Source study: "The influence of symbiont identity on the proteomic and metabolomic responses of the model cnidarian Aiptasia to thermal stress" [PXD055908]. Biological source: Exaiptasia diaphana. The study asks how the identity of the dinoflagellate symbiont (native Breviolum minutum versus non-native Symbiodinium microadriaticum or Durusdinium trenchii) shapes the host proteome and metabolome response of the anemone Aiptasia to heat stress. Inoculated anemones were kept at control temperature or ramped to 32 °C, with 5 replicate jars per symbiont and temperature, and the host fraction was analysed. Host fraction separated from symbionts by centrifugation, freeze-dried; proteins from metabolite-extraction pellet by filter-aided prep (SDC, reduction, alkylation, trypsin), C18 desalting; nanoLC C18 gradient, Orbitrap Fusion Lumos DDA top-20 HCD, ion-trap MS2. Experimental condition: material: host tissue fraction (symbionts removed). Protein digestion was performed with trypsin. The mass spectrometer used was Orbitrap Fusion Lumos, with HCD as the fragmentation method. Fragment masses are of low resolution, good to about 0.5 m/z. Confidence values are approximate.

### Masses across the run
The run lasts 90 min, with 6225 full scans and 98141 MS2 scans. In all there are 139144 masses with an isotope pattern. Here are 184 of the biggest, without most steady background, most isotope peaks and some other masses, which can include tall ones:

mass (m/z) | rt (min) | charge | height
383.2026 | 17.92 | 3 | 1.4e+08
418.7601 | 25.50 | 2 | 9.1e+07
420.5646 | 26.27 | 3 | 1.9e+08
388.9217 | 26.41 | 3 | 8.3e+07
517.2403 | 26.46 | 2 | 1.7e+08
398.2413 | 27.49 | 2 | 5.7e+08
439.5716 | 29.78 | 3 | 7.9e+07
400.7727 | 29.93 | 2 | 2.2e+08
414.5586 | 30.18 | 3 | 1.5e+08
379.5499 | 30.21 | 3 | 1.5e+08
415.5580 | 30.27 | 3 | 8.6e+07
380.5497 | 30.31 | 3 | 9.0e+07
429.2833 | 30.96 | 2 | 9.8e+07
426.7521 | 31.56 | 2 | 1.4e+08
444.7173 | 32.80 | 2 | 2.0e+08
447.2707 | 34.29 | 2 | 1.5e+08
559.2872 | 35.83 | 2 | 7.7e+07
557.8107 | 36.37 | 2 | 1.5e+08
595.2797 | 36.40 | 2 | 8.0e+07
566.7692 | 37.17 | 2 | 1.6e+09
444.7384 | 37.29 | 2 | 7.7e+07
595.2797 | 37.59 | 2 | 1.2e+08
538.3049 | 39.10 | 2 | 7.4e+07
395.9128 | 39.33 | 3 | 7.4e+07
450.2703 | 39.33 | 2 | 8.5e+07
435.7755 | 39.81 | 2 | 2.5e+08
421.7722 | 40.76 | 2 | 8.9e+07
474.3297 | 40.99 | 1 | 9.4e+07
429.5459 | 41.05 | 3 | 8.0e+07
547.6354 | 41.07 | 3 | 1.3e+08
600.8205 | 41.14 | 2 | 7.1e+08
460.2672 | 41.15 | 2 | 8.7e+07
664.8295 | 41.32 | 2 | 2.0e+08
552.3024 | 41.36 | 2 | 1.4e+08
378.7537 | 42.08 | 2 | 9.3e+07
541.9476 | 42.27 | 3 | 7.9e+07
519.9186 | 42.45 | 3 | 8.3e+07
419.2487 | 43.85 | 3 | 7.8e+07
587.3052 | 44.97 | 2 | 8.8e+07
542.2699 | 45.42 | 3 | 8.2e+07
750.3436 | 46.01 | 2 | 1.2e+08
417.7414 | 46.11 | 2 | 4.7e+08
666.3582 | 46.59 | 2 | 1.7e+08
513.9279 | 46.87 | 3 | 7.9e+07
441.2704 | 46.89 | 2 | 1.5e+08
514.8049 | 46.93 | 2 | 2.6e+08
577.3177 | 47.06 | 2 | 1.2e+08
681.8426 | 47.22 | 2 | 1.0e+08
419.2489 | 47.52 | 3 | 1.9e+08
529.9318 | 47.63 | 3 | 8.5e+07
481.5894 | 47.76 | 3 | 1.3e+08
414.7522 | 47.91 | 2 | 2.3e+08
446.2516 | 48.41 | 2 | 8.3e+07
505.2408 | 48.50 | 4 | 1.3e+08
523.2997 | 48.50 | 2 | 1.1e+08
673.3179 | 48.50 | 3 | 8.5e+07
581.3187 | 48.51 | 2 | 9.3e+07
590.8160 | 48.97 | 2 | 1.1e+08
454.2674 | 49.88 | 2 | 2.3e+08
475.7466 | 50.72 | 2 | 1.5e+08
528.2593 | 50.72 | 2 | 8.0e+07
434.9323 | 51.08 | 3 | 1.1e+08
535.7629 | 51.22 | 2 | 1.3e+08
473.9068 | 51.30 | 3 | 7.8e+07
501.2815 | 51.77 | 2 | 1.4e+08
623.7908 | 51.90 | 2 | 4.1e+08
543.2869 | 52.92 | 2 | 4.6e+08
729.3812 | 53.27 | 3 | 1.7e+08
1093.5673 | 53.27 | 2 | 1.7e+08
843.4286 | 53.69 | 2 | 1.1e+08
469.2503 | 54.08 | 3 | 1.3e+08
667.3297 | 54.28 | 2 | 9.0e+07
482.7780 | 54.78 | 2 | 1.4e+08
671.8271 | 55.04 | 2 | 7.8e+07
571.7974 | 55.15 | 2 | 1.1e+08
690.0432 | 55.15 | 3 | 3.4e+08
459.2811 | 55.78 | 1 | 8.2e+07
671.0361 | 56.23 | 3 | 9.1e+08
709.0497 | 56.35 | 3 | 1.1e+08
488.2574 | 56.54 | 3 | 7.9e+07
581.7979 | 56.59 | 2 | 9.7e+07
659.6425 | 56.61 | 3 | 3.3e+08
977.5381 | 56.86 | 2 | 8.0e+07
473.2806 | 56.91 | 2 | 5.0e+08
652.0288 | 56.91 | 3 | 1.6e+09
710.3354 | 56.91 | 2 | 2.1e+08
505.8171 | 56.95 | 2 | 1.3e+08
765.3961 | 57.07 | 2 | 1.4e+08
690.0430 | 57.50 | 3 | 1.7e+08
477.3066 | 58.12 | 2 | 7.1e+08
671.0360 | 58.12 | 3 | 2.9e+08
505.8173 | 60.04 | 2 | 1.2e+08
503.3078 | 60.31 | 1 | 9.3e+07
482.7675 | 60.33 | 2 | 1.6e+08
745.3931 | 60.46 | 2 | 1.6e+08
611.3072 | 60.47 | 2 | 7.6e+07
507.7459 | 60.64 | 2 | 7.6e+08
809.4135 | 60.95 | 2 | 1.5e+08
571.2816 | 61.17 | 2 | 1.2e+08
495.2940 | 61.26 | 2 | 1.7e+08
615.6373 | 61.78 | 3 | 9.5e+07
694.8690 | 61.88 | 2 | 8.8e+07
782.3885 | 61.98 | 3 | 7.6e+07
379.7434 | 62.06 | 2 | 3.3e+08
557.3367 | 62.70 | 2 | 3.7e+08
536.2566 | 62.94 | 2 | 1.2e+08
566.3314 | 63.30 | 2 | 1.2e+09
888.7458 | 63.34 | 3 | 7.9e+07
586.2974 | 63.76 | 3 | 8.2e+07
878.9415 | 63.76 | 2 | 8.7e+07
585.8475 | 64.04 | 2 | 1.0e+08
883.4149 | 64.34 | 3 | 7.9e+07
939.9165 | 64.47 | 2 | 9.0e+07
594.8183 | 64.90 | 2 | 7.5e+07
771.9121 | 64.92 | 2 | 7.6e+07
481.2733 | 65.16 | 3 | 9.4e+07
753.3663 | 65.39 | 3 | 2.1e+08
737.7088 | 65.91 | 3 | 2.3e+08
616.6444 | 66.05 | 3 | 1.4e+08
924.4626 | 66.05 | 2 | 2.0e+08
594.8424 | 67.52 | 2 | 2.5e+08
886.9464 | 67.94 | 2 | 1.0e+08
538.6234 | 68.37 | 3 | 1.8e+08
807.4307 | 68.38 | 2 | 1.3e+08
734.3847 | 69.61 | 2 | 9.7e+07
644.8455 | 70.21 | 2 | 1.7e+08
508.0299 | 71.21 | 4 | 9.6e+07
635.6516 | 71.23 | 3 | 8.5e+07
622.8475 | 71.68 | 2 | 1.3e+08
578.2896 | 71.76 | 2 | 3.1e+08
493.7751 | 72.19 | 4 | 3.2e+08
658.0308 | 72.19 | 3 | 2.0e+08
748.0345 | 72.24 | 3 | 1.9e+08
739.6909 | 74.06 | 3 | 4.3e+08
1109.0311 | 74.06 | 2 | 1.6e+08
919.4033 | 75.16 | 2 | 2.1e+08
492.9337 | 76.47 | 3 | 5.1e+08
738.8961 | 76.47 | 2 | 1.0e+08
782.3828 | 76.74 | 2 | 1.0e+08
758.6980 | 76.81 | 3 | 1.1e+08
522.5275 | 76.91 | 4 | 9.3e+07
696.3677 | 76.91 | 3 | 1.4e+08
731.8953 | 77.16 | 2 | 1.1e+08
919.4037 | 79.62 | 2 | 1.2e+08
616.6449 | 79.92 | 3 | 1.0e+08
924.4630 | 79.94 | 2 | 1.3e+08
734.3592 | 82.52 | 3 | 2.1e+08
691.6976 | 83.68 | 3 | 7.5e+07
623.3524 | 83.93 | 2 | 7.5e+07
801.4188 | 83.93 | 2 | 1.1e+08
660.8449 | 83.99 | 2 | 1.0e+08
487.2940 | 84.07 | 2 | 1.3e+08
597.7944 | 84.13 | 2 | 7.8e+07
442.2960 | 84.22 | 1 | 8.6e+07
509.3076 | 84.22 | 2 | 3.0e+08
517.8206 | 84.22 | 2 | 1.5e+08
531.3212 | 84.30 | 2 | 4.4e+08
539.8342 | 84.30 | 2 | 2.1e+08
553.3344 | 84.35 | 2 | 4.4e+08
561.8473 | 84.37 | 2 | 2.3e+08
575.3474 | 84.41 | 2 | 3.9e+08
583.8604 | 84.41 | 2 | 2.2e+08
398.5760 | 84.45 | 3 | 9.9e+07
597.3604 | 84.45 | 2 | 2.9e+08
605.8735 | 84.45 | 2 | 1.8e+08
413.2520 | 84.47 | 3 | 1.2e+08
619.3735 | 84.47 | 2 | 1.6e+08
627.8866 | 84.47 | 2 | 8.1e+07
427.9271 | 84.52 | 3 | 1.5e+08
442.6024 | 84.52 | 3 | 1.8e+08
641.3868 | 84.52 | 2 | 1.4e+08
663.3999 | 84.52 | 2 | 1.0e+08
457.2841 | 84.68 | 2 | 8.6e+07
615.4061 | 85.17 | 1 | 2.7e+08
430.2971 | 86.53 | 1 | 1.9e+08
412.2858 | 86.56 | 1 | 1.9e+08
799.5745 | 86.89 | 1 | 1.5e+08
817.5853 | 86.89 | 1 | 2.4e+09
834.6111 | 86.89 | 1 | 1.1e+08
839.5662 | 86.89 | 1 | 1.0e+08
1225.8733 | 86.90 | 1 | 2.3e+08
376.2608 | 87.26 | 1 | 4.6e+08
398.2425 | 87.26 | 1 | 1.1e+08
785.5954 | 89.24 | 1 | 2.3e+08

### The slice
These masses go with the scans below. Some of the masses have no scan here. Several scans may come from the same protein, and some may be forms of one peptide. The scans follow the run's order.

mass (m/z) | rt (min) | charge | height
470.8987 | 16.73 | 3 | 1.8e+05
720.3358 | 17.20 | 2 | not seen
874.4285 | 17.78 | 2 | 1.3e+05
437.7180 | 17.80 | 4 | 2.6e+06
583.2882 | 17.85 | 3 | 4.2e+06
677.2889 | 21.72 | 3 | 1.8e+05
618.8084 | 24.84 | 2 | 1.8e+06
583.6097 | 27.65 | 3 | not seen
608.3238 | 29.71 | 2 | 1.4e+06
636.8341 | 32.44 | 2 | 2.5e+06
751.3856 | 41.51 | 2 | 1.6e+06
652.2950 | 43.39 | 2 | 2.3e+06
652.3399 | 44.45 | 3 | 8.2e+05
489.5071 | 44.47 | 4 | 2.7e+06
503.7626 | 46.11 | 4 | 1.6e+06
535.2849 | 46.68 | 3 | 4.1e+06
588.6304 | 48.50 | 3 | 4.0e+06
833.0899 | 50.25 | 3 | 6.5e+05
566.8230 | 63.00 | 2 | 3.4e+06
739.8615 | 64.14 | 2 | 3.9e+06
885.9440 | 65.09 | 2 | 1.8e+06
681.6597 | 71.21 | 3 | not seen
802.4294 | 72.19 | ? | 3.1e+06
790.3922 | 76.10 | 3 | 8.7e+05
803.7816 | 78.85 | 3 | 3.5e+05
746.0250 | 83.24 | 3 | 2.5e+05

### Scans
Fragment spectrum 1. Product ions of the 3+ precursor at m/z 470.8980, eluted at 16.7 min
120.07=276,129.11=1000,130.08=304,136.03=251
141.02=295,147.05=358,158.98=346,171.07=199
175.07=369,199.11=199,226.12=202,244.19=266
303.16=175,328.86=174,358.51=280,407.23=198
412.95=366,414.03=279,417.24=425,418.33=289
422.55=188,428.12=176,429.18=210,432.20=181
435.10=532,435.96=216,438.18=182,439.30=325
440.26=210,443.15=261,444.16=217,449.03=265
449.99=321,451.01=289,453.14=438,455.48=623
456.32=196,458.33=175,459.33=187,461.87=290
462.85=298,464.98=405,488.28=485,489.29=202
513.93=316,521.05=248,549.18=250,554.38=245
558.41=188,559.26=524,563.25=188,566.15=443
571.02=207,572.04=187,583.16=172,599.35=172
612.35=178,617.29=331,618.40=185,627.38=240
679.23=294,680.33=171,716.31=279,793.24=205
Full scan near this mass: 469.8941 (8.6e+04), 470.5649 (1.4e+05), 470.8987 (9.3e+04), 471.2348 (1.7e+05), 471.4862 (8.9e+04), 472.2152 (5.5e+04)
Explained peaks: none made
Top candidate: unknown

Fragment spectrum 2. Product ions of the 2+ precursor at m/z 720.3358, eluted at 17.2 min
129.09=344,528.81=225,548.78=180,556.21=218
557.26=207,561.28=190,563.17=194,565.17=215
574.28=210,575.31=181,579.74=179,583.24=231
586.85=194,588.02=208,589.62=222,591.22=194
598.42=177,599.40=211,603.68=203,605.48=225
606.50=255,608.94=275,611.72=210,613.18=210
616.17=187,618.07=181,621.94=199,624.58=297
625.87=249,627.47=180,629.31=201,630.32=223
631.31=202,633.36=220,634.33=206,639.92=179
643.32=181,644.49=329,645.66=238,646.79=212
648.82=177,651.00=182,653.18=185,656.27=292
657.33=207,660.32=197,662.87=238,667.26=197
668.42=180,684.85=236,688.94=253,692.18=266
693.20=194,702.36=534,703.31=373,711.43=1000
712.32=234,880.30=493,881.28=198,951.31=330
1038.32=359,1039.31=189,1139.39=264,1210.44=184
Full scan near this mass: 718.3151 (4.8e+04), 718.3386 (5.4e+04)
Explained peaks: {"563.17": "y5", "692.18": "y6", "880.30": "y8", "951.31": "y9", "1038.32": "y10", "1139.39": "y11", "1210.44": "y12", "656.27": "y13++", "711.43": "prec-H2O++", "881.28": "y8 isotope", "1039.31": "y10 isotope"}
Top candidate: QTATSASTESATER
Probability: 99%
Source protein: Uncharacterized protein (A0A913WQ50)

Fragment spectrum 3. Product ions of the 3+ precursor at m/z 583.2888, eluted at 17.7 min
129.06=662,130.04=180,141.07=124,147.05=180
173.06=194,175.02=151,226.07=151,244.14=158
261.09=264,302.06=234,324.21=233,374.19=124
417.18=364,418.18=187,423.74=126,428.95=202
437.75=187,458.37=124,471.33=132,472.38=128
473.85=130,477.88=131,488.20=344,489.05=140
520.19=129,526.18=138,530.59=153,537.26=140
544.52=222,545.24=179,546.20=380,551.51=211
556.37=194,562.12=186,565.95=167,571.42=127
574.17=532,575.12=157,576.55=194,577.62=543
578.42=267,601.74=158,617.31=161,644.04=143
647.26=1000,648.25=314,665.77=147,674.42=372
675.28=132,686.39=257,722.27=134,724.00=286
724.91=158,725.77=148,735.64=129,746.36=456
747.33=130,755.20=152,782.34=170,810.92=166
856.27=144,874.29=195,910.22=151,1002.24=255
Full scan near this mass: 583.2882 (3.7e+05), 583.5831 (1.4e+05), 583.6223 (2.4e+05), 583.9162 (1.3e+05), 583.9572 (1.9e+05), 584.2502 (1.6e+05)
Explained peaks: {"175.02": "y1", "417.18": "y3", "546.20": "y4", "647.26": "y5", "324.21": "y5++", "746.36": "y6", "488.20": "y8++", "674.42": "y11++", "724.00": "y12++", "173.06": "b2", "302.06": "b3", "874.29": "b8", "551.51": "b10++", "755.20": "b7-H2O", "856.27": "b8-H2O", "437.75": "b8++ or y7++", "648.25": "y5 isotope", "747.33": "y6 isotope"}
Top candidate: DGEVKEDTQVTENKR
Probability: 99%
Source protein: Class II aldolase/adducin N-terminal domain-containing protein (A0A913WXE9)

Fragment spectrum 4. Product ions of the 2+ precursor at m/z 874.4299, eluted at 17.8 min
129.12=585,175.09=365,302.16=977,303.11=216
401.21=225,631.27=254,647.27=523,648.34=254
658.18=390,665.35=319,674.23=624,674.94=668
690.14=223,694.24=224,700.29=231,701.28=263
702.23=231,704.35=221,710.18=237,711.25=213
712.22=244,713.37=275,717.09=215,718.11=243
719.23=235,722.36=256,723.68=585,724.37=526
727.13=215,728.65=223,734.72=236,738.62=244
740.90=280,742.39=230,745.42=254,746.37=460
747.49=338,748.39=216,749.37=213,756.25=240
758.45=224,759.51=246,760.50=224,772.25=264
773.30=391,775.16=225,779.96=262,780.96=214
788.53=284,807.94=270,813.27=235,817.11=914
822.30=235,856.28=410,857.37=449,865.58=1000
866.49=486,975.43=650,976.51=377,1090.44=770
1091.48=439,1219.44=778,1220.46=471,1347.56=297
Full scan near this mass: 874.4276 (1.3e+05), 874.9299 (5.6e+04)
Same neutral mass as scan 3, in a different charge state and at about the same time. The peaks in common include that scan's b3, y1, y5, y6, y11++ and y12++.
Explained peaks: {"175.09": "y1", "303.11": "y2", "647.27": "y5", "746.37": "y6", "975.43": "y8", "1090.44": "y9", "1219.44": "y10", "1347.56": "y11", "674.23": "y11++", "724.37": "y12++", "788.53": "y13++", "817.11": "y14++", "302.16": "b3", "401.21": "b4", "658.18": "b6", "773.30": "b7", "807.94": "y14-H2O++", "756.25": "b7-NH3", "856.28": "b8-H2O", "865.58": "prec-H2O++", "648.34": "y5 isotope", "976.51": "y8 isotope", "1091.48": "y9 isotope", "1220.46": "y10 isotope"}
Top candidate: DGEVKEDTQVTENKR
Probability: 99%
Source protein: Class II aldolase/adducin N-terminal domain-containing protein (A0A913WXE9)

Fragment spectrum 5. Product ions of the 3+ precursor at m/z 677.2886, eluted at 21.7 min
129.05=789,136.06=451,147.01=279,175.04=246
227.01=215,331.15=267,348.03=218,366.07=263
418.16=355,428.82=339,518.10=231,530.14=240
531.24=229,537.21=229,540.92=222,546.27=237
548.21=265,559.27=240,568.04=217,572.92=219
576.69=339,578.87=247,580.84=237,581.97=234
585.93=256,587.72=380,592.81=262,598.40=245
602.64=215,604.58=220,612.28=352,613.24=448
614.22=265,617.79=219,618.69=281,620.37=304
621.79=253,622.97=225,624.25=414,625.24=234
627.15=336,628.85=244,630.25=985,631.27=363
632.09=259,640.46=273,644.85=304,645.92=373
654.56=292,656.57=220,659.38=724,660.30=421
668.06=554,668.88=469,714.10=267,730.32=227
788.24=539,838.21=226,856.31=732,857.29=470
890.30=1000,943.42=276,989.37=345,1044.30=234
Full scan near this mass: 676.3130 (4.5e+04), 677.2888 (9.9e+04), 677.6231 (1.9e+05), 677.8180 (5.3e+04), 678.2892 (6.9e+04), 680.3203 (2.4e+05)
Explained peaks: {"147.01": "y1", "331.15": "y3", "418.16": "y4", "630.25": "y6", "856.31": "y8", "428.82": "y8++", "943.42": "y9", "530.14": "y10++", "621.79": "y12++", "366.07": "b7++", "788.24": "b8", "587.72": "b12++", "129.05": "y1-H2O", "227.01": "b2-NH3", "578.87": "b12-H2O++", "631.27": "y6 isotope", "857.29": "y8 isotope"}
Top candidate: KDEDGEGGPSDSPEPDSPSK
Probability: 99%
Source protein: Class II aldolase/adducin N-terminal domain-containing protein (A0A913WXE9)

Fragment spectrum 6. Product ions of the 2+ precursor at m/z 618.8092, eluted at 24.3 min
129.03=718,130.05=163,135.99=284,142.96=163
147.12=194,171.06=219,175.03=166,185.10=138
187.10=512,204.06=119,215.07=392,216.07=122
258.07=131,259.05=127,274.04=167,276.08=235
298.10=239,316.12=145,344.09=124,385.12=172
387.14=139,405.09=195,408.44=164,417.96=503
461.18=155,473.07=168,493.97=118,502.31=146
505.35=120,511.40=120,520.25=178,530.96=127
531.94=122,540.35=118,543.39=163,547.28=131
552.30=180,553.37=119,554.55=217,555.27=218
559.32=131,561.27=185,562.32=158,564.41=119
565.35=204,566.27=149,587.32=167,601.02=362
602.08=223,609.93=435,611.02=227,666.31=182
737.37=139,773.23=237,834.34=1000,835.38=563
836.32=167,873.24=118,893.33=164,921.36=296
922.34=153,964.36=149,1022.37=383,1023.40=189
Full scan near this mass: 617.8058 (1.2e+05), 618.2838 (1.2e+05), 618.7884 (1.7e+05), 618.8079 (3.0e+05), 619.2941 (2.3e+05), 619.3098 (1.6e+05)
Explained peaks: {"175.03": "y1", "276.08": "y2", "565.35": "y5", "666.31": "y6", "737.37": "y7", "834.34": "y8", "417.96": "y8++", "921.36": "y9", "461.18": "y9++", "1022.37": "y10", "561.27": "y11++", "215.07": "b2", "316.12": "b3", "773.23": "b8", "258.07": "y2-H2O", "298.10": "b3-H2O", "385.12": "b4-H2O", "187.10": "a2", "609.93": "prec-H2O++", "835.38": "y8 isotope", "922.34": "y9 isotope", "1023.40": "y10 isotope"}
Top candidate: DVTSPATTTSTR
Probability: 99%
Source protein: Class II aldolase/adducin N-terminal domain-containing protein (A0A913WXE9)

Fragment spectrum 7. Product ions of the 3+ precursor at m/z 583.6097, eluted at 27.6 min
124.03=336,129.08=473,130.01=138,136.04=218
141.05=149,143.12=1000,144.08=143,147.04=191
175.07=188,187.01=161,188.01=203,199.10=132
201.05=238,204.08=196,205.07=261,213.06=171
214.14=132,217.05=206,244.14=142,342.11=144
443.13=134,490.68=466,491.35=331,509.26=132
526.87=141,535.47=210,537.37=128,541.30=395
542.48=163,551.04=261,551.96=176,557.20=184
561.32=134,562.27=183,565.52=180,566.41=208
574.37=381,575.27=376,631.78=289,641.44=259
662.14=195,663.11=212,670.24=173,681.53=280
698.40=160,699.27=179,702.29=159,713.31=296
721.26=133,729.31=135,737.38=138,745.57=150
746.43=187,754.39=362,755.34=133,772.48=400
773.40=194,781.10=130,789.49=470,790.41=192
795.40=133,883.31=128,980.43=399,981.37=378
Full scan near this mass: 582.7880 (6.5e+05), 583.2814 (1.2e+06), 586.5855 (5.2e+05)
Explained peaks: {"175.07": "y1", "541.30": "y4", "754.39": "y7", "883.31": "y8", "980.43": "y9", "490.68": "y9++", "641.44": "y12++", "699.27": "y13++", "772.48": "y14++", "205.07": "b2", "737.38": "y7-NH3", "187.01": "b2-H2O", "542.48": "y4 isotope", "755.34": "y7 isotope"}
Top candidate: GM[Oxidation]FDAETPEGGVTHKR selected as M+1
Probability: 99%
Source protein: Class II aldolase/adducin N-terminal domain-containing protein (A0A913WXE9)

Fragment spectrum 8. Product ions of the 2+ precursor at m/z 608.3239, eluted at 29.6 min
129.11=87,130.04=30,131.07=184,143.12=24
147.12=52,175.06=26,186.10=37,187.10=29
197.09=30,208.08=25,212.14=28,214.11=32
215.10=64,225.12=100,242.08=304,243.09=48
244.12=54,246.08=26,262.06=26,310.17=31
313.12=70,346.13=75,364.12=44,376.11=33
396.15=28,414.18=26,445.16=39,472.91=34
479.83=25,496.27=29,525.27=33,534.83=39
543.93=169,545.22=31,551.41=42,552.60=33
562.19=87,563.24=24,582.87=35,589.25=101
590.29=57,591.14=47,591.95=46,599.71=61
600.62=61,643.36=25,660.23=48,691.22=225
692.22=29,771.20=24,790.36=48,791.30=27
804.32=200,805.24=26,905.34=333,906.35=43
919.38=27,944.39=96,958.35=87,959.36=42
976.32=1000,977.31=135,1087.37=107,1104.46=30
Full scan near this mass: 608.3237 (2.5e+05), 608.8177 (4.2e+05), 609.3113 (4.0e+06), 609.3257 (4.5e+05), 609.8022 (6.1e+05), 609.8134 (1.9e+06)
Explained peaks: {"147.12": "y1", "244.12": "y2", "643.36": "y6", "790.36": "y7", "212.14": "b2", "129.11": "y1-H2O", "310.17": "b3-NH3", "545.22": "a5", "944.39": "a9", "791.30": "y7 isotope"}
Top candidate: NPDVFVGDKPK
Probability: 90%
Source protein: Class II aldolase/adducin N-terminal domain-containing protein (A0A913WXE9)

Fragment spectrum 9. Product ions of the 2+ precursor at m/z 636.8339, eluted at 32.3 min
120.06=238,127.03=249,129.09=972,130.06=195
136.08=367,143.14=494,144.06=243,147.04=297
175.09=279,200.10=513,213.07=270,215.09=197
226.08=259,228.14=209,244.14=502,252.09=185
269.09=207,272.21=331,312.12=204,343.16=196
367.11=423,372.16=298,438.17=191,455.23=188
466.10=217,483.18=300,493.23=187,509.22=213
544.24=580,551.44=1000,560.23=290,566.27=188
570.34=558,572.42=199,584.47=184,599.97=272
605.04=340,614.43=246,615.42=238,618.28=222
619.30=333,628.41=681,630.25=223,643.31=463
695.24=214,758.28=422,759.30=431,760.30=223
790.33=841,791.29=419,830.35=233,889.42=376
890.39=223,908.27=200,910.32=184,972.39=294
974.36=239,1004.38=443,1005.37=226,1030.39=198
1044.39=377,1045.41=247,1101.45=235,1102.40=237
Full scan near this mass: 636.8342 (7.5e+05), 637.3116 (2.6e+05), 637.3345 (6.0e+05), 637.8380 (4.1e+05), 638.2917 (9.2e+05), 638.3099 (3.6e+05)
Relative to scan 8, this peptide measures about 57.02 Da heavier. The peaks in common include scan 8's y1, y2, y6 and y7. Moved by the same mass: scan 8's b2 to 269.09.
Explained peaks: {"147.04": "y1", "244.14": "y2", "372.16": "y3", "544.24": "y5", "643.31": "y6", "790.33": "y7", "889.42": "y8", "1004.38": "y9", "1101.45": "y10", "551.44": "y10++", "269.09": "b2", "483.18": "b4", "630.25": "b5", "129.09": "y1-H2O", "226.08": "y2-H2O", "252.09": "b2-NH3", "367.11": "b3-NH3", "466.10": "b4-NH3", "455.23": "a4", "120.06": "immonium F", "791.29": "y7 isotope", "890.39": "y8 isotope", "1005.37": "y9 isotope"}
Top candidate: [Carbamidomethyl]-NPDVFVGDKPK
Probability: 60%
Next best: another sequence or form (prob. 40%)
Source protein: Class II aldolase/adducin N-terminal domain-containing protein (A0A913WXE9), if the peptide is right

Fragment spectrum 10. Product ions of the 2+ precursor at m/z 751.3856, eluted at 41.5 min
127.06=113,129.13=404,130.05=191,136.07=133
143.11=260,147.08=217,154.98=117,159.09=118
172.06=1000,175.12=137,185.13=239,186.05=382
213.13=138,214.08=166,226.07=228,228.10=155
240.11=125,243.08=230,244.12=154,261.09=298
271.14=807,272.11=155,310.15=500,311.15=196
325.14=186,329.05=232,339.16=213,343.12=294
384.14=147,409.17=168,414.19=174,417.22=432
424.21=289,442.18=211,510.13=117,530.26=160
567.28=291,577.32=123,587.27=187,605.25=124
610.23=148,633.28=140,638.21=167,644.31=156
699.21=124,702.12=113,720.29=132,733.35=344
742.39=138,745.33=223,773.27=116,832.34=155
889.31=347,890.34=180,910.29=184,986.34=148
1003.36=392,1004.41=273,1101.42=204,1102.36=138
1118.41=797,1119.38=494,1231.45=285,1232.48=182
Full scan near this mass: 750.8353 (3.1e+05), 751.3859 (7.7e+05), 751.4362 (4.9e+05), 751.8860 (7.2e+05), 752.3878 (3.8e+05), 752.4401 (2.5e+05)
Explained peaks: {"147.08": "y1", "261.09": "y2", "417.22": "y4", "530.26": "y5", "644.31": "y6", "745.33": "y7", "832.34": "y8", "889.31": "y9", "1003.36": "y10", "1118.41": "y11", "1231.45": "y12", "172.06": "b2", "271.14": "b3", "384.14": "b4", "129.13": "y1-H2O", "343.12": "y3-NH3", "986.34": "y10-NH3", "1101.42": "y11-NH3", "154.98": "b2-NH3", "243.08": "a3 or y2-H2O", "742.39": "prec-H2O++", "890.34": "y9 isotope", "1004.41": "y10 isotope", "1102.36": "y11-NH3 isotope", "1119.38": "y11 isotope", "1232.48": "y12 isotope"}
Top candidate: GNVIDNGSTNLGVNK
Probability: 99%
Source protein: Class II aldolase/adducin N-terminal domain-containing protein (A0A913WXE9)

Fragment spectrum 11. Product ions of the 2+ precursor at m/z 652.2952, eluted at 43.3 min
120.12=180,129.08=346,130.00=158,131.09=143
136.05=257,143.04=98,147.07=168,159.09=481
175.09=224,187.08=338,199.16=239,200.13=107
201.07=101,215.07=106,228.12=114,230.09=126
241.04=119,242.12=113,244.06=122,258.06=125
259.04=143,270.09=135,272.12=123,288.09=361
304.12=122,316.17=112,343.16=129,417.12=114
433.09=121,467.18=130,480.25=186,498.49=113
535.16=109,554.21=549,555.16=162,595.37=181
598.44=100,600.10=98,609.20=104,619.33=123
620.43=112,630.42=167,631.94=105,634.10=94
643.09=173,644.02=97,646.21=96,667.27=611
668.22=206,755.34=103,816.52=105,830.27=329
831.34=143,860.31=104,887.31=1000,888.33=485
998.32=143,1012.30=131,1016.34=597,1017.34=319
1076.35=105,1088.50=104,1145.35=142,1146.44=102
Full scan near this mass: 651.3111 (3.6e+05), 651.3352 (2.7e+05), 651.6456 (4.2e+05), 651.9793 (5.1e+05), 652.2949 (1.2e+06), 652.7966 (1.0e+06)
Explained peaks: {"175.09": "y1", "304.12": "y2", "467.18": "y3", "554.21": "y4", "667.27": "y5", "830.27": "y6", "887.31": "y7", "1016.34": "y8", "1145.35": "y9", "159.09": "b2", "288.09": "b3", "417.12": "b4", "270.09": "b3-H2O", "609.20": "a6", "643.09": "prec-H2O++", "136.05": "immonium Y", "555.16": "y4 isotope", "668.22": "y5 isotope", "831.34": "y6 isotope", "888.33": "y7 isotope", "1017.34": "y8 isotope", "1146.44": "y9 isotope"}
Top candidate: TGEEGYLSYER
Probability: 99%
Source protein: Alkaline phosphatase (A0A913Y4T2)

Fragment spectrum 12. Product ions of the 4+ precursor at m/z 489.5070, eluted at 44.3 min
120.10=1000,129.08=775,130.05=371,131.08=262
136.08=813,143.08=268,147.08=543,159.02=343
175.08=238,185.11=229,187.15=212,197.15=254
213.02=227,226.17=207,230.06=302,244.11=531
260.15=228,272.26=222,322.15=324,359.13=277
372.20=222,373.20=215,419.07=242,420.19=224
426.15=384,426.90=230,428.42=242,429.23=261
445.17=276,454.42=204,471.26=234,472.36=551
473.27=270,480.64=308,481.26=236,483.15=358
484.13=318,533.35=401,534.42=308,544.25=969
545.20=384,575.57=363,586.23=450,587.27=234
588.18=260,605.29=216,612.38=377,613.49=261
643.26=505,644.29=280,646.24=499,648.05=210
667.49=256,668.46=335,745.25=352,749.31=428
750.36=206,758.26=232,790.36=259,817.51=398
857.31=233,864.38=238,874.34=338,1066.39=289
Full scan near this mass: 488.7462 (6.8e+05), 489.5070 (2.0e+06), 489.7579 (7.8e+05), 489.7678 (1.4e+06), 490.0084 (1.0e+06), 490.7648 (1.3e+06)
Relative to scan 8, the neutral mass is about 739.37 Da heavier. Recurring here: scan 8's y1, y2, y6 and y7.
Explained peaks: {"147.08": "y1", "244.11": "y2", "372.20": "y3", "544.25": "y5", "643.26": "y6", "790.36": "y7", "445.17": "y8++", "817.51": "y14++", "159.02": "b2", "1066.39": "b9", "129.08": "y1-H2O", "226.17": "y2-H2O", "322.15": "b3 or y6++", "120.10": "immonium F", "136.08": "immonium Y", "545.20": "y5 isotope", "644.29": "y6 isotope"}
Top candidate: TGYVYRNPDVFVGDKPK
Probability: 99%
Source protein: Class II aldolase/adducin N-terminal domain-containing protein (A0A913WXE9)

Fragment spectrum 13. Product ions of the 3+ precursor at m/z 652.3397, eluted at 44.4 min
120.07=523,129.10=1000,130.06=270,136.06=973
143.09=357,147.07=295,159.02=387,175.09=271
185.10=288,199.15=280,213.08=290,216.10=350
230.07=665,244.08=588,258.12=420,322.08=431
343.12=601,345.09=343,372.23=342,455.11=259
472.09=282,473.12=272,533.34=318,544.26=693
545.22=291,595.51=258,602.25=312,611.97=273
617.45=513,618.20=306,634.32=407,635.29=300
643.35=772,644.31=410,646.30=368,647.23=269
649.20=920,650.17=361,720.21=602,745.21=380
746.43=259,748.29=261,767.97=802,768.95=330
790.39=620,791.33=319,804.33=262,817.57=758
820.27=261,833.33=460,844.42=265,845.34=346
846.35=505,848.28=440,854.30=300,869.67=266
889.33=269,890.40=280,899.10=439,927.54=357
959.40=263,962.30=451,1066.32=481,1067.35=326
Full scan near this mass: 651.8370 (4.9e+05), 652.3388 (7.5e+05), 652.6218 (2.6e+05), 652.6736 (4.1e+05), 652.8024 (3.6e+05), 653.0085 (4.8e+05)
Same neutral mass as scan 12, at another charge and at about the same time. Shared peaks include scan 12's b2, y1, y2, y3, y5, y6, y7 and y14++.
Explained peaks: {"147.07": "y1", "244.08": "y2", "372.23": "y3", "544.26": "y5", "643.35": "y6", "790.39": "y7", "889.33": "y8", "767.97": "y13++", "817.57": "y14++", "899.10": "y15++", "927.54": "y16++", "159.02": "b2", "322.08": "b3", "854.30": "b7", "890.40": "y15-NH3++ or y15-H2O++", "646.30": "prec-H2O+++", "120.07": "immonium F", "136.06": "immonium Y", "545.22": "y5 isotope", "644.31": "y6 isotope", "791.33": "y7 isotope"}
Top candidate: TGYVYRNPDVFVGDKPK
Probability: 99%
Source protein: Class II aldolase/adducin N-terminal domain-containing protein (A0A913WXE9)

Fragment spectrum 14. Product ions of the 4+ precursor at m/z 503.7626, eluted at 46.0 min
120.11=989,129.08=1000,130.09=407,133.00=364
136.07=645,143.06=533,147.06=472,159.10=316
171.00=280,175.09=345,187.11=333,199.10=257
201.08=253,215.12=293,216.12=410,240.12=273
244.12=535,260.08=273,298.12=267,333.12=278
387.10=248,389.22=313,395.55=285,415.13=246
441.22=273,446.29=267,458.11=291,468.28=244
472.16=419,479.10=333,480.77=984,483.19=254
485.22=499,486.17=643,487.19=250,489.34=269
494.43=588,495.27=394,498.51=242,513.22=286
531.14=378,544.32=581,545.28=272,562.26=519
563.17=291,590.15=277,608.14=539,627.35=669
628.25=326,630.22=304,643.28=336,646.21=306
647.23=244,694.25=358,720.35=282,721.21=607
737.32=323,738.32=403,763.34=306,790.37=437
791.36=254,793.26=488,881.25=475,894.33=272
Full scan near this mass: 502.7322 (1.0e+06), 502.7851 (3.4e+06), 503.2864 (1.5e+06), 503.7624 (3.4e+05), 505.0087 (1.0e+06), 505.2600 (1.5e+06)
Against scan 12, this peptide measures about 57.02 Da heavier. Recurring here: scan 12's y1, y2, y5, y6 and y7. Moved by the same mass: scan 12's b2 to 216.12.
Explained peaks: {"147.06": "y1", "244.12": "y2", "544.32": "y5", "643.28": "y6", "790.37": "y7", "608.14": "y11++", "458.11": "y12+++", "159.10": "b1", "216.12": "b2", "562.26": "b9++", "763.34": "b13++", "129.08": "y1-H2O", "894.33": "b7-NH3", "120.11": "immonium F", "136.07": "immonium Y", "545.28": "y5 isotope", "791.36": "y7 isotope"}
Top candidate: [Carbamidomethyl]-TGYVYRNPDVFVGDKPK
Probability: 80%
Next best: another sequence or form (prob. 20%)
Source protein: Class II aldolase/adducin N-terminal domain-containing protein (A0A913WXE9), if the peptide is right

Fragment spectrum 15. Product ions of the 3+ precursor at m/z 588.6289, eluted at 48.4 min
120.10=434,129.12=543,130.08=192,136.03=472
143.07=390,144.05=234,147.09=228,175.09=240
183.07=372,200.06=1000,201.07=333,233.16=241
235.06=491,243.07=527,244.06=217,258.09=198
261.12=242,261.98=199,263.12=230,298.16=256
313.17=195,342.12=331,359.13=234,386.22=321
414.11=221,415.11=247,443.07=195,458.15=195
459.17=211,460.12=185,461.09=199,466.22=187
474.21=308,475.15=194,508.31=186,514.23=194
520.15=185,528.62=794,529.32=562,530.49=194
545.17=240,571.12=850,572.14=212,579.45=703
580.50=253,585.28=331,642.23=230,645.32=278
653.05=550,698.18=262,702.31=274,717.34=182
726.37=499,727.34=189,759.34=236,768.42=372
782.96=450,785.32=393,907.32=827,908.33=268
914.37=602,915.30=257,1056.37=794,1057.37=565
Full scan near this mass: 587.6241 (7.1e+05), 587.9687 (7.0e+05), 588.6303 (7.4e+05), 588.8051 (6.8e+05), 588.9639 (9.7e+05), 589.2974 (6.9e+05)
Explained peaks: {"175.09": "y1", "386.22": "y3", "514.23": "y4", "642.23": "y5", "1056.37": "y9", "528.62": "y9++", "579.45": "y10++", "653.05": "y11++", "726.37": "y12++", "782.96": "y13++", "200.06": "b2", "313.17": "b3", "461.09": "b8++", "120.10": "immonium F", "1057.37": "y9 isotope"}
Top candidate: AQLFFTPDSDKQPNR
Probability: 99%
Source protein: Class II aldolase/adducin N-terminal domain-containing protein (A0A913WXE9)

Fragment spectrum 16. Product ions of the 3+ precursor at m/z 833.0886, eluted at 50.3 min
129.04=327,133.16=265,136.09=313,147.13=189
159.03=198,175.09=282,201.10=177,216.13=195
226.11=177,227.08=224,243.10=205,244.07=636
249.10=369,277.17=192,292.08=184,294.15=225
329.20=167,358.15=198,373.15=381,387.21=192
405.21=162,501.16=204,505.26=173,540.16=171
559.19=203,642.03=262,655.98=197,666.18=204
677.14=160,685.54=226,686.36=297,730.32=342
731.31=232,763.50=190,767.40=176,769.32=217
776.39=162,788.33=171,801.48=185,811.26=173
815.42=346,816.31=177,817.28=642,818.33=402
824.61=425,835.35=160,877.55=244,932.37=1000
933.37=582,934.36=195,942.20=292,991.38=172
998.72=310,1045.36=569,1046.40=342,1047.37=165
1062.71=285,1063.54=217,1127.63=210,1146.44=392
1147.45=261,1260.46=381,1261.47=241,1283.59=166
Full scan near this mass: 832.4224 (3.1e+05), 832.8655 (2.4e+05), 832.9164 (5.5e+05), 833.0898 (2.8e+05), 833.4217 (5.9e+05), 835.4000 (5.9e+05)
Explained peaks: {"147.13": "y1", "642.03": "y11++", "763.50": "y13++", "942.20": "y16++", "666.18": "y17+++", "244.07": "b2", "129.04": "y1-H2O", "226.11": "b2-H2O", "227.08": "b2-NH3", "216.13": "a2", "373.15": "y3 or b3", "501.16": "b5 or y4", "998.72": "y17++ or b18++", "1062.71": "y19++ or b19++"}
Top candidate: DQEGALEDINEPVTIKDQKPEK selected as M+1
Probability: 98%
Source protein: Class II aldolase/adducin N-terminal domain-containing protein (A0A913WXE9)

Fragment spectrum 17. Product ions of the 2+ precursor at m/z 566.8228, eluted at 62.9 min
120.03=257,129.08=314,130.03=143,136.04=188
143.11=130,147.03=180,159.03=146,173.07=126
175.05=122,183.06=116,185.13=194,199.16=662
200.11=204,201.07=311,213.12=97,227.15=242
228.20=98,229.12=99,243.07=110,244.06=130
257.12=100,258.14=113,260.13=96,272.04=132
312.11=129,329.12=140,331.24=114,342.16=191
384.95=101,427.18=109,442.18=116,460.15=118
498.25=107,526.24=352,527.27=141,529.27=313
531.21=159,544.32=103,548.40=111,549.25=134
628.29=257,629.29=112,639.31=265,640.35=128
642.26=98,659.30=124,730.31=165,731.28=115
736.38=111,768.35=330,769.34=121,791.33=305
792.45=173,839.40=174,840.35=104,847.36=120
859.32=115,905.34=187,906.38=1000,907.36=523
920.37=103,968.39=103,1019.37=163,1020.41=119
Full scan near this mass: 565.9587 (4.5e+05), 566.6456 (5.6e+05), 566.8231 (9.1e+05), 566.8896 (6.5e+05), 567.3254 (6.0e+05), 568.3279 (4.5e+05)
Explained peaks: {"175.05": "y1", "272.04": "y2", "329.12": "y3", "442.18": "y4", "529.27": "y5", "628.29": "y6", "791.33": "y7", "906.38": "y8", "1019.37": "y9", "227.15": "b2", "342.16": "b3", "312.11": "y3-NH3", "199.16": "a2", "136.04": "immonium Y", "629.29": "y6 isotope", "792.45": "y7 isotope", "907.36": "y8 isotope", "1020.41": "y9 isotope"}
Top candidate: LLDYVSIGPR
Probability: 99%
Source protein: Vesicle-fusing ATPase (A0A913X8W8)

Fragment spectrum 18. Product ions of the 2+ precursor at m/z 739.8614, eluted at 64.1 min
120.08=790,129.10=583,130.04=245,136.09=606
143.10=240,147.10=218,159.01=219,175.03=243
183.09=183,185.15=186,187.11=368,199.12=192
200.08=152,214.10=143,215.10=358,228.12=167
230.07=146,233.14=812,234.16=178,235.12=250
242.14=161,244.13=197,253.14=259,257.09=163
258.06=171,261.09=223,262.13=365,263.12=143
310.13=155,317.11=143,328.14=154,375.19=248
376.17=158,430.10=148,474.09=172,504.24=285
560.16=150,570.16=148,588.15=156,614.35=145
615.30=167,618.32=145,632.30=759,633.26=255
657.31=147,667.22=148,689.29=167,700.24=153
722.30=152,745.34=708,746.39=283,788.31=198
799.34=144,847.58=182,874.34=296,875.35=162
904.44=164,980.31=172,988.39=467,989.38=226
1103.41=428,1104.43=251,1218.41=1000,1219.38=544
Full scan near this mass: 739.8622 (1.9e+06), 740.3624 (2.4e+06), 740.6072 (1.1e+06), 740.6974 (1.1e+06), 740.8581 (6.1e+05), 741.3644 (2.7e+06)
Explained peaks: {"175.03": "y1", "262.13": "y2", "375.19": "y3", "504.24": "y4", "632.30": "y5", "745.34": "y6", "874.34": "y7", "988.39": "y8", "1103.41": "y9", "1218.41": "y10", "261.09": "b2", "588.15": "b5-NH3", "233.14": "a2", "120.08": "immonium F", "633.26": "y5 isotope", "746.39": "y6 isotope", "875.35": "y7 isotope", "989.38": "y8 isotope", "1219.38": "y10 isotope"}
Top candidate: LFDDNEIQEISR
Probability: 99%
Source protein: Vesicle-fusing ATPase (A0A913X8W8)

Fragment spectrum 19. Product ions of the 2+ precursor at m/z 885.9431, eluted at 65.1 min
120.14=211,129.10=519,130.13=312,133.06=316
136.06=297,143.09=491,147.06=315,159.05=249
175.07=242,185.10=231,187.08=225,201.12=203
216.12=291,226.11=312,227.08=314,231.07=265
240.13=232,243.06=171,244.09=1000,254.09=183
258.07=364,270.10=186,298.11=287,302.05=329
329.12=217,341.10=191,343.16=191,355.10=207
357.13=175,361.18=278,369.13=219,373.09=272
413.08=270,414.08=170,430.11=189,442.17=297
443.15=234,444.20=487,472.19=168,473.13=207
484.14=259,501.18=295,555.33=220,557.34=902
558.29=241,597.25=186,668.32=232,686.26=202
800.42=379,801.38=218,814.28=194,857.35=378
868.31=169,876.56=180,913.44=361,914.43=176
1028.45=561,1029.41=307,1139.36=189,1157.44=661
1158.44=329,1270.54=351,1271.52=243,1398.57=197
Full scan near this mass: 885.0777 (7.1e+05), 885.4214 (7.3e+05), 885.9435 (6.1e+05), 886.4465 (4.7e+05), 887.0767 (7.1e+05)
Explained peaks: {"147.06": "y1", "361.18": "y3", "557.34": "y5", "686.26": "y6", "800.42": "y7", "913.44": "y8", "1028.45": "y9", "1157.44": "y10", "1270.54": "y11", "1398.57": "y13", "244.09": "b2", "373.09": "b3", "430.11": "b4", "501.18": "b5", "129.10": "y1-H2O", "243.06": "y2-NH3", "343.16": "y3-H2O", "442.17": "y4-H2O", "668.32": "y6-H2O", "226.11": "b2-H2O", "227.08": "b2-NH3", "355.10": "b3-H2O", "413.08": "b4-NH3", "484.14": "b5-NH3", "597.25": "b6-NH3", "216.12": "a2", "473.13": "a5", "558.29": "y5 isotope", "801.38": "y7 isotope", "914.43": "y8 isotope", "1029.41": "y9 isotope", "1158.44": "y10 isotope", "1271.52": "y11 isotope"}
Top candidate: DQEGALEDINEPVTIK
Probability: 99%
Source protein: Class II aldolase/adducin N-terminal domain-containing protein (A0A913WXE9)

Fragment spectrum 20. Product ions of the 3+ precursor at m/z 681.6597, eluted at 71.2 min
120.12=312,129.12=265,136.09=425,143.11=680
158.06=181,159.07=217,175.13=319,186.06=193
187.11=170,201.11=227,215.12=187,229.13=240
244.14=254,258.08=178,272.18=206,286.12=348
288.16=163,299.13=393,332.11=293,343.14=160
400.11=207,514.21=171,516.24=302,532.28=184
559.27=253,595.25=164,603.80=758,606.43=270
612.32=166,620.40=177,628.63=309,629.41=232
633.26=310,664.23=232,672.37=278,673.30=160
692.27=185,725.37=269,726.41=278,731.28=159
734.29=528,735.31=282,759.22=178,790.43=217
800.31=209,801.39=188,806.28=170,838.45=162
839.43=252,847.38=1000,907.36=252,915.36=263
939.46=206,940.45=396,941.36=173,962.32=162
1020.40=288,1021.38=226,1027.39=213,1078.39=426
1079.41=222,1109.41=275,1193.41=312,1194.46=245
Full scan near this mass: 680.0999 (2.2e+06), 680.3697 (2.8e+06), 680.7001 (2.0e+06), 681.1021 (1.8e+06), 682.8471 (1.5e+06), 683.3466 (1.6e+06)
Explained peaks: {"175.13": "y1", "159.07": "y3++", "633.26": "y6", "734.29": "y7", "847.38": "y8", "962.32": "y9", "186.06": "b2", "299.13": "b3", "692.27": "b6", "514.21": "y5-H2O", "790.43": "y15-H2O++", "731.28": "b7-H2O", "158.06": "a2 or y1-NH3", "532.28": "y5 or b10-H2O++", "120.12": "immonium F", "735.31": "y7 isotope"}
Top candidate: NAIFFVGDGC[Carbamidomethyl]DITTNTAAR
Probability: 99%
Source protein: Alkaline phosphatase (A0A913Y4T2)

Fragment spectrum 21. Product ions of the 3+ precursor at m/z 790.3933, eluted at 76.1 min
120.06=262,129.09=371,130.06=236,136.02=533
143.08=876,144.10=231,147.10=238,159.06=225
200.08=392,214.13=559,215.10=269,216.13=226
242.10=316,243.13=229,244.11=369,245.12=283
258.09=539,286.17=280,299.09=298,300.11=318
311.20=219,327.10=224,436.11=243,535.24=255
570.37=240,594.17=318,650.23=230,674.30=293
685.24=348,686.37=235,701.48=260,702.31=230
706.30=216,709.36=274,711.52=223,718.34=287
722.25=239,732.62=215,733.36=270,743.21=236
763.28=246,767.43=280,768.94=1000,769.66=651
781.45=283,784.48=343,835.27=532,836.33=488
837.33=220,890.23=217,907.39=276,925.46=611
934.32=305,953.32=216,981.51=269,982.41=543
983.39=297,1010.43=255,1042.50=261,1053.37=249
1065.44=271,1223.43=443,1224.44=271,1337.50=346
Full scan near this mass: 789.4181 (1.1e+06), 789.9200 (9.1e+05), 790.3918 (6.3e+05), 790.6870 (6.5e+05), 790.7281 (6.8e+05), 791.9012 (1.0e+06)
Explained peaks: {"147.10": "y1", "907.39": "y9", "1065.44": "y11", "1223.43": "y13", "159.06": "b1", "436.11": "b3", "535.24": "b4", "650.23": "b5", "835.27": "b7", "934.32": "b8", "767.43": "b15++", "129.09": "y1-H2O", "709.36": "y15-H2O++", "1053.37": "b21-H2O++", "718.34": "y15++ or y7-NH3", "784.48": "prec-H2O+++", "120.06": "immonium F", "136.02": "immonium Y", "1224.44": "y13 isotope"}
Top candidate: [Carbamidomethyl]-TYNVDGQVPDSAGTATALFTGVK
Probability: 75%
Next best: another sequence or form (prob. 25%)
Source protein: Alkaline phosphatase (A0A913Y4T2), if the peptide is right

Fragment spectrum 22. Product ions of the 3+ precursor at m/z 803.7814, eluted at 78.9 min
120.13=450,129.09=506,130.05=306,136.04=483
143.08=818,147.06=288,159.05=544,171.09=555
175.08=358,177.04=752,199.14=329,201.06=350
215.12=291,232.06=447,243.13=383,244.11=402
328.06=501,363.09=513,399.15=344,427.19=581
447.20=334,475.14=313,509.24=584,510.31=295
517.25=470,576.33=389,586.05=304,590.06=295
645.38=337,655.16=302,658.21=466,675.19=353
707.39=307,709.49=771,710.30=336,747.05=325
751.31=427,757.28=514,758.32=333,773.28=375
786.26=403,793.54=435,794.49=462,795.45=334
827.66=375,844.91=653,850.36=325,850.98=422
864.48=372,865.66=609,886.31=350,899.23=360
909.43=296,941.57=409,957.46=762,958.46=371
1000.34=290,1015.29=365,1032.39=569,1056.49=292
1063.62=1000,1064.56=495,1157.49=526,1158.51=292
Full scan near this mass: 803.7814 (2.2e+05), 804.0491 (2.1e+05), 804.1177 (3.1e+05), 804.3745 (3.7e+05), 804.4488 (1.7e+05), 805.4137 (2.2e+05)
Explained peaks: {"147.06": "y1", "517.25": "y5", "645.38": "y6", "773.28": "y7", "886.31": "y8", "1056.49": "y10", "1157.49": "y11", "850.98": "y17++", "1015.29": "y20++", "1063.62": "y21++", "709.49": "y21+++", "171.09": "b2", "129.09": "y1-H2O", "143.08": "a2", "957.46": "y9 or y19++", "1158.51": "y11 isotope"}
Top candidate: GILPDDVIDGSAVTVALQKPATTK
Probability: 99%
Source protein: Uncharacterized protein (A0A913WQ50)

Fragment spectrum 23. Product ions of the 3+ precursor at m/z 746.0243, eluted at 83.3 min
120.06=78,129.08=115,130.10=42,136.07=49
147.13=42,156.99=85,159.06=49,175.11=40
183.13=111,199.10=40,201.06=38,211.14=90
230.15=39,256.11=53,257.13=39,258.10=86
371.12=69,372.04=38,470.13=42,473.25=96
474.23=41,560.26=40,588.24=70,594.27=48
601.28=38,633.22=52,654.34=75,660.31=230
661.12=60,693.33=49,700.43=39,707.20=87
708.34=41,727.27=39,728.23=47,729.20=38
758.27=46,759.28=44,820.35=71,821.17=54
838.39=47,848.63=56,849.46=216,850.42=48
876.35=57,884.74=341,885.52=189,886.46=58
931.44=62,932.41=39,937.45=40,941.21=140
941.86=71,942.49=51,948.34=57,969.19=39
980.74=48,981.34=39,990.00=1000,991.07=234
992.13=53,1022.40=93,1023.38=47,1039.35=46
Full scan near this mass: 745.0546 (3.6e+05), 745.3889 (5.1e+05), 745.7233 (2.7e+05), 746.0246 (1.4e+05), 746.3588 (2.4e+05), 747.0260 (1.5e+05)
Explained peaks: {"594.27": "y5", "707.20": "y6", "820.35": "y7", "948.34": "y8", "1039.35": "y18++", "159.06": "b2", "473.25": "b5", "120.06": "immonium F", "474.23": "b5 isotope", "708.34": "y6 isotope"}
Top candidate: ASDAQAC[Carbamidomethyl]D[Carbamidomethyl]DIAIQLIDFQGK
Probability: 25%
Next best: ASDAQAC[Carbamidomethyl]DD[Carbamidomethyl]IAIQLIDFQGK (prob. 5%); another sequence or form (prob. 70%)
Same sequence; the site is what is uncertain.
Source protein: Alkaline phosphatase (A0A913Y4T2), if the peptide is right

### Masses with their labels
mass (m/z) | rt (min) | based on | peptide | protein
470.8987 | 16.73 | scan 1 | not assigned | -
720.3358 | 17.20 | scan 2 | QTATSASTESATER | Uncharacterized protein (A0A913WQ50)
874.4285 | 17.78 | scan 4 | DGEVKEDTQVTENKR | Class II aldolase/adducin N-terminal domain-containing protein (A0A913WXE9)
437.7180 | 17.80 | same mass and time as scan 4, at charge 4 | DGEVKEDTQVTENKR | Class II aldolase/adducin N-terminal domain-containing protein (A0A913WXE9)
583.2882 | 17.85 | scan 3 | DGEVKEDTQVTENKR | Class II aldolase/adducin N-terminal domain-containing protein (A0A913WXE9)
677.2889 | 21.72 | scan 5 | KDEDGEGGPSDSPEPDSPSK | Class II aldolase/adducin N-terminal domain-containing protein (A0A913WXE9)
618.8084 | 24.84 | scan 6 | DVTSPATTTSTR | Class II aldolase/adducin N-terminal domain-containing protein (A0A913WXE9)
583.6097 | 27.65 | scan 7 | GM[Oxidation]FDAETPEGGVTHKR selected as M+1 | Class II aldolase/adducin N-terminal domain-containing protein (A0A913WXE9)
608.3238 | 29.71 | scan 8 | NPDVFVGDKPK | Class II aldolase/adducin N-terminal domain-containing protein (A0A913WXE9)
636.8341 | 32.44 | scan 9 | [Carbamidomethyl]-NPDVFVGDKPK (uncertain) | Class II aldolase/adducin N-terminal domain-containing protein (A0A913WXE9), if the peptide is right
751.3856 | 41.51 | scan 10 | GNVIDNGSTNLGVNK | Class II aldolase/adducin N-terminal domain-containing protein (A0A913WXE9)
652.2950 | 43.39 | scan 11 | TGEEGYLSYER | Alkaline phosphatase (A0A913Y4T2)
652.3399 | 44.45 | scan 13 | TGYVYRNPDVFVGDKPK | Class II aldolase/adducin N-terminal domain-containing protein (A0A913WXE9)
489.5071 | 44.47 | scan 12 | TGYVYRNPDVFVGDKPK | Class II aldolase/adducin N-terminal domain-containing protein (A0A913WXE9)
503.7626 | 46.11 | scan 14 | [Carbamidomethyl]-TGYVYRNPDVFVGDKPK (uncertain) | Class II aldolase/adducin N-terminal domain-containing protein (A0A913WXE9), if the peptide is right
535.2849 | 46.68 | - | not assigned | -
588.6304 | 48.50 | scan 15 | AQLFFTPDSDKQPNR | Class II aldolase/adducin N-terminal domain-containing protein (A0A913WXE9)
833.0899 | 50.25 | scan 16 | DQEGALEDINEPVTIKDQKPEK selected as M+1 | Class II aldolase/adducin N-terminal domain-containing protein (A0A913WXE9)
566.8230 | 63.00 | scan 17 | LLDYVSIGPR | Vesicle-fusing ATPase (A0A913X8W8)
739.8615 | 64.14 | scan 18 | LFDDNEIQEISR | Vesicle-fusing ATPase (A0A913X8W8)
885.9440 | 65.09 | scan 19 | DQEGALEDINEPVTIK | Class II aldolase/adducin N-terminal domain-containing protein (A0A913WXE9)
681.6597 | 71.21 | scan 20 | NAIFFVGDGC[Carbamidomethyl]DITTNTAAR | Alkaline phosphatase (A0A913Y4T2)
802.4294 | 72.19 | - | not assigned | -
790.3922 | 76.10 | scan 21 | [Carbamidomethyl]-TYNVDGQVPDSAGTATALFTGVK (uncertain) | Alkaline phosphatase (A0A913Y4T2), if the peptide is right
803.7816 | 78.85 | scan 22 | GILPDDVIDGSAVTVALQKPATTK | Uncharacterized protein (A0A913WQ50)
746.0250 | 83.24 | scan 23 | ASDAQAC[Carbamidomethyl]D[Carbamidomethyl]DIAIQLIDFQGK (only a guess) | Alkaline phosphatase (A0A913Y4T2), if the peptide is right

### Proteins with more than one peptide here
- Scans 2 and 22: 2 peptides of Uncharacterized protein (A0A913WQ50). These scans cover residues 35-48 and 59-82 of its 434 residues.
- Scans 3, 4, 5, 6, 7, 8, 10, 12, 13, 15, 16 and 19: 10 peptides of Class II aldolase/adducin N-terminal domain-containing protein (A0A913WXE9). These scans cover residues 177-191, 360-376, 379-405, 434-455, 484-499, 515-529 and 562-581 of its 614 residues. Scans 9 and 14 may belong here too.
- Scans 11 and 20: 2 peptides of Alkaline phosphatase (A0A913Y4T2). These scans cover residues 52-70 and 80-90 of its 543 residues. Scans 21 and 23 may belong here too.
- Scans 17 and 18: 2 peptides of Vesicle-fusing ATPase (A0A913X8W8). These scans cover residues 608-617 and 685-696 of its 756 residues.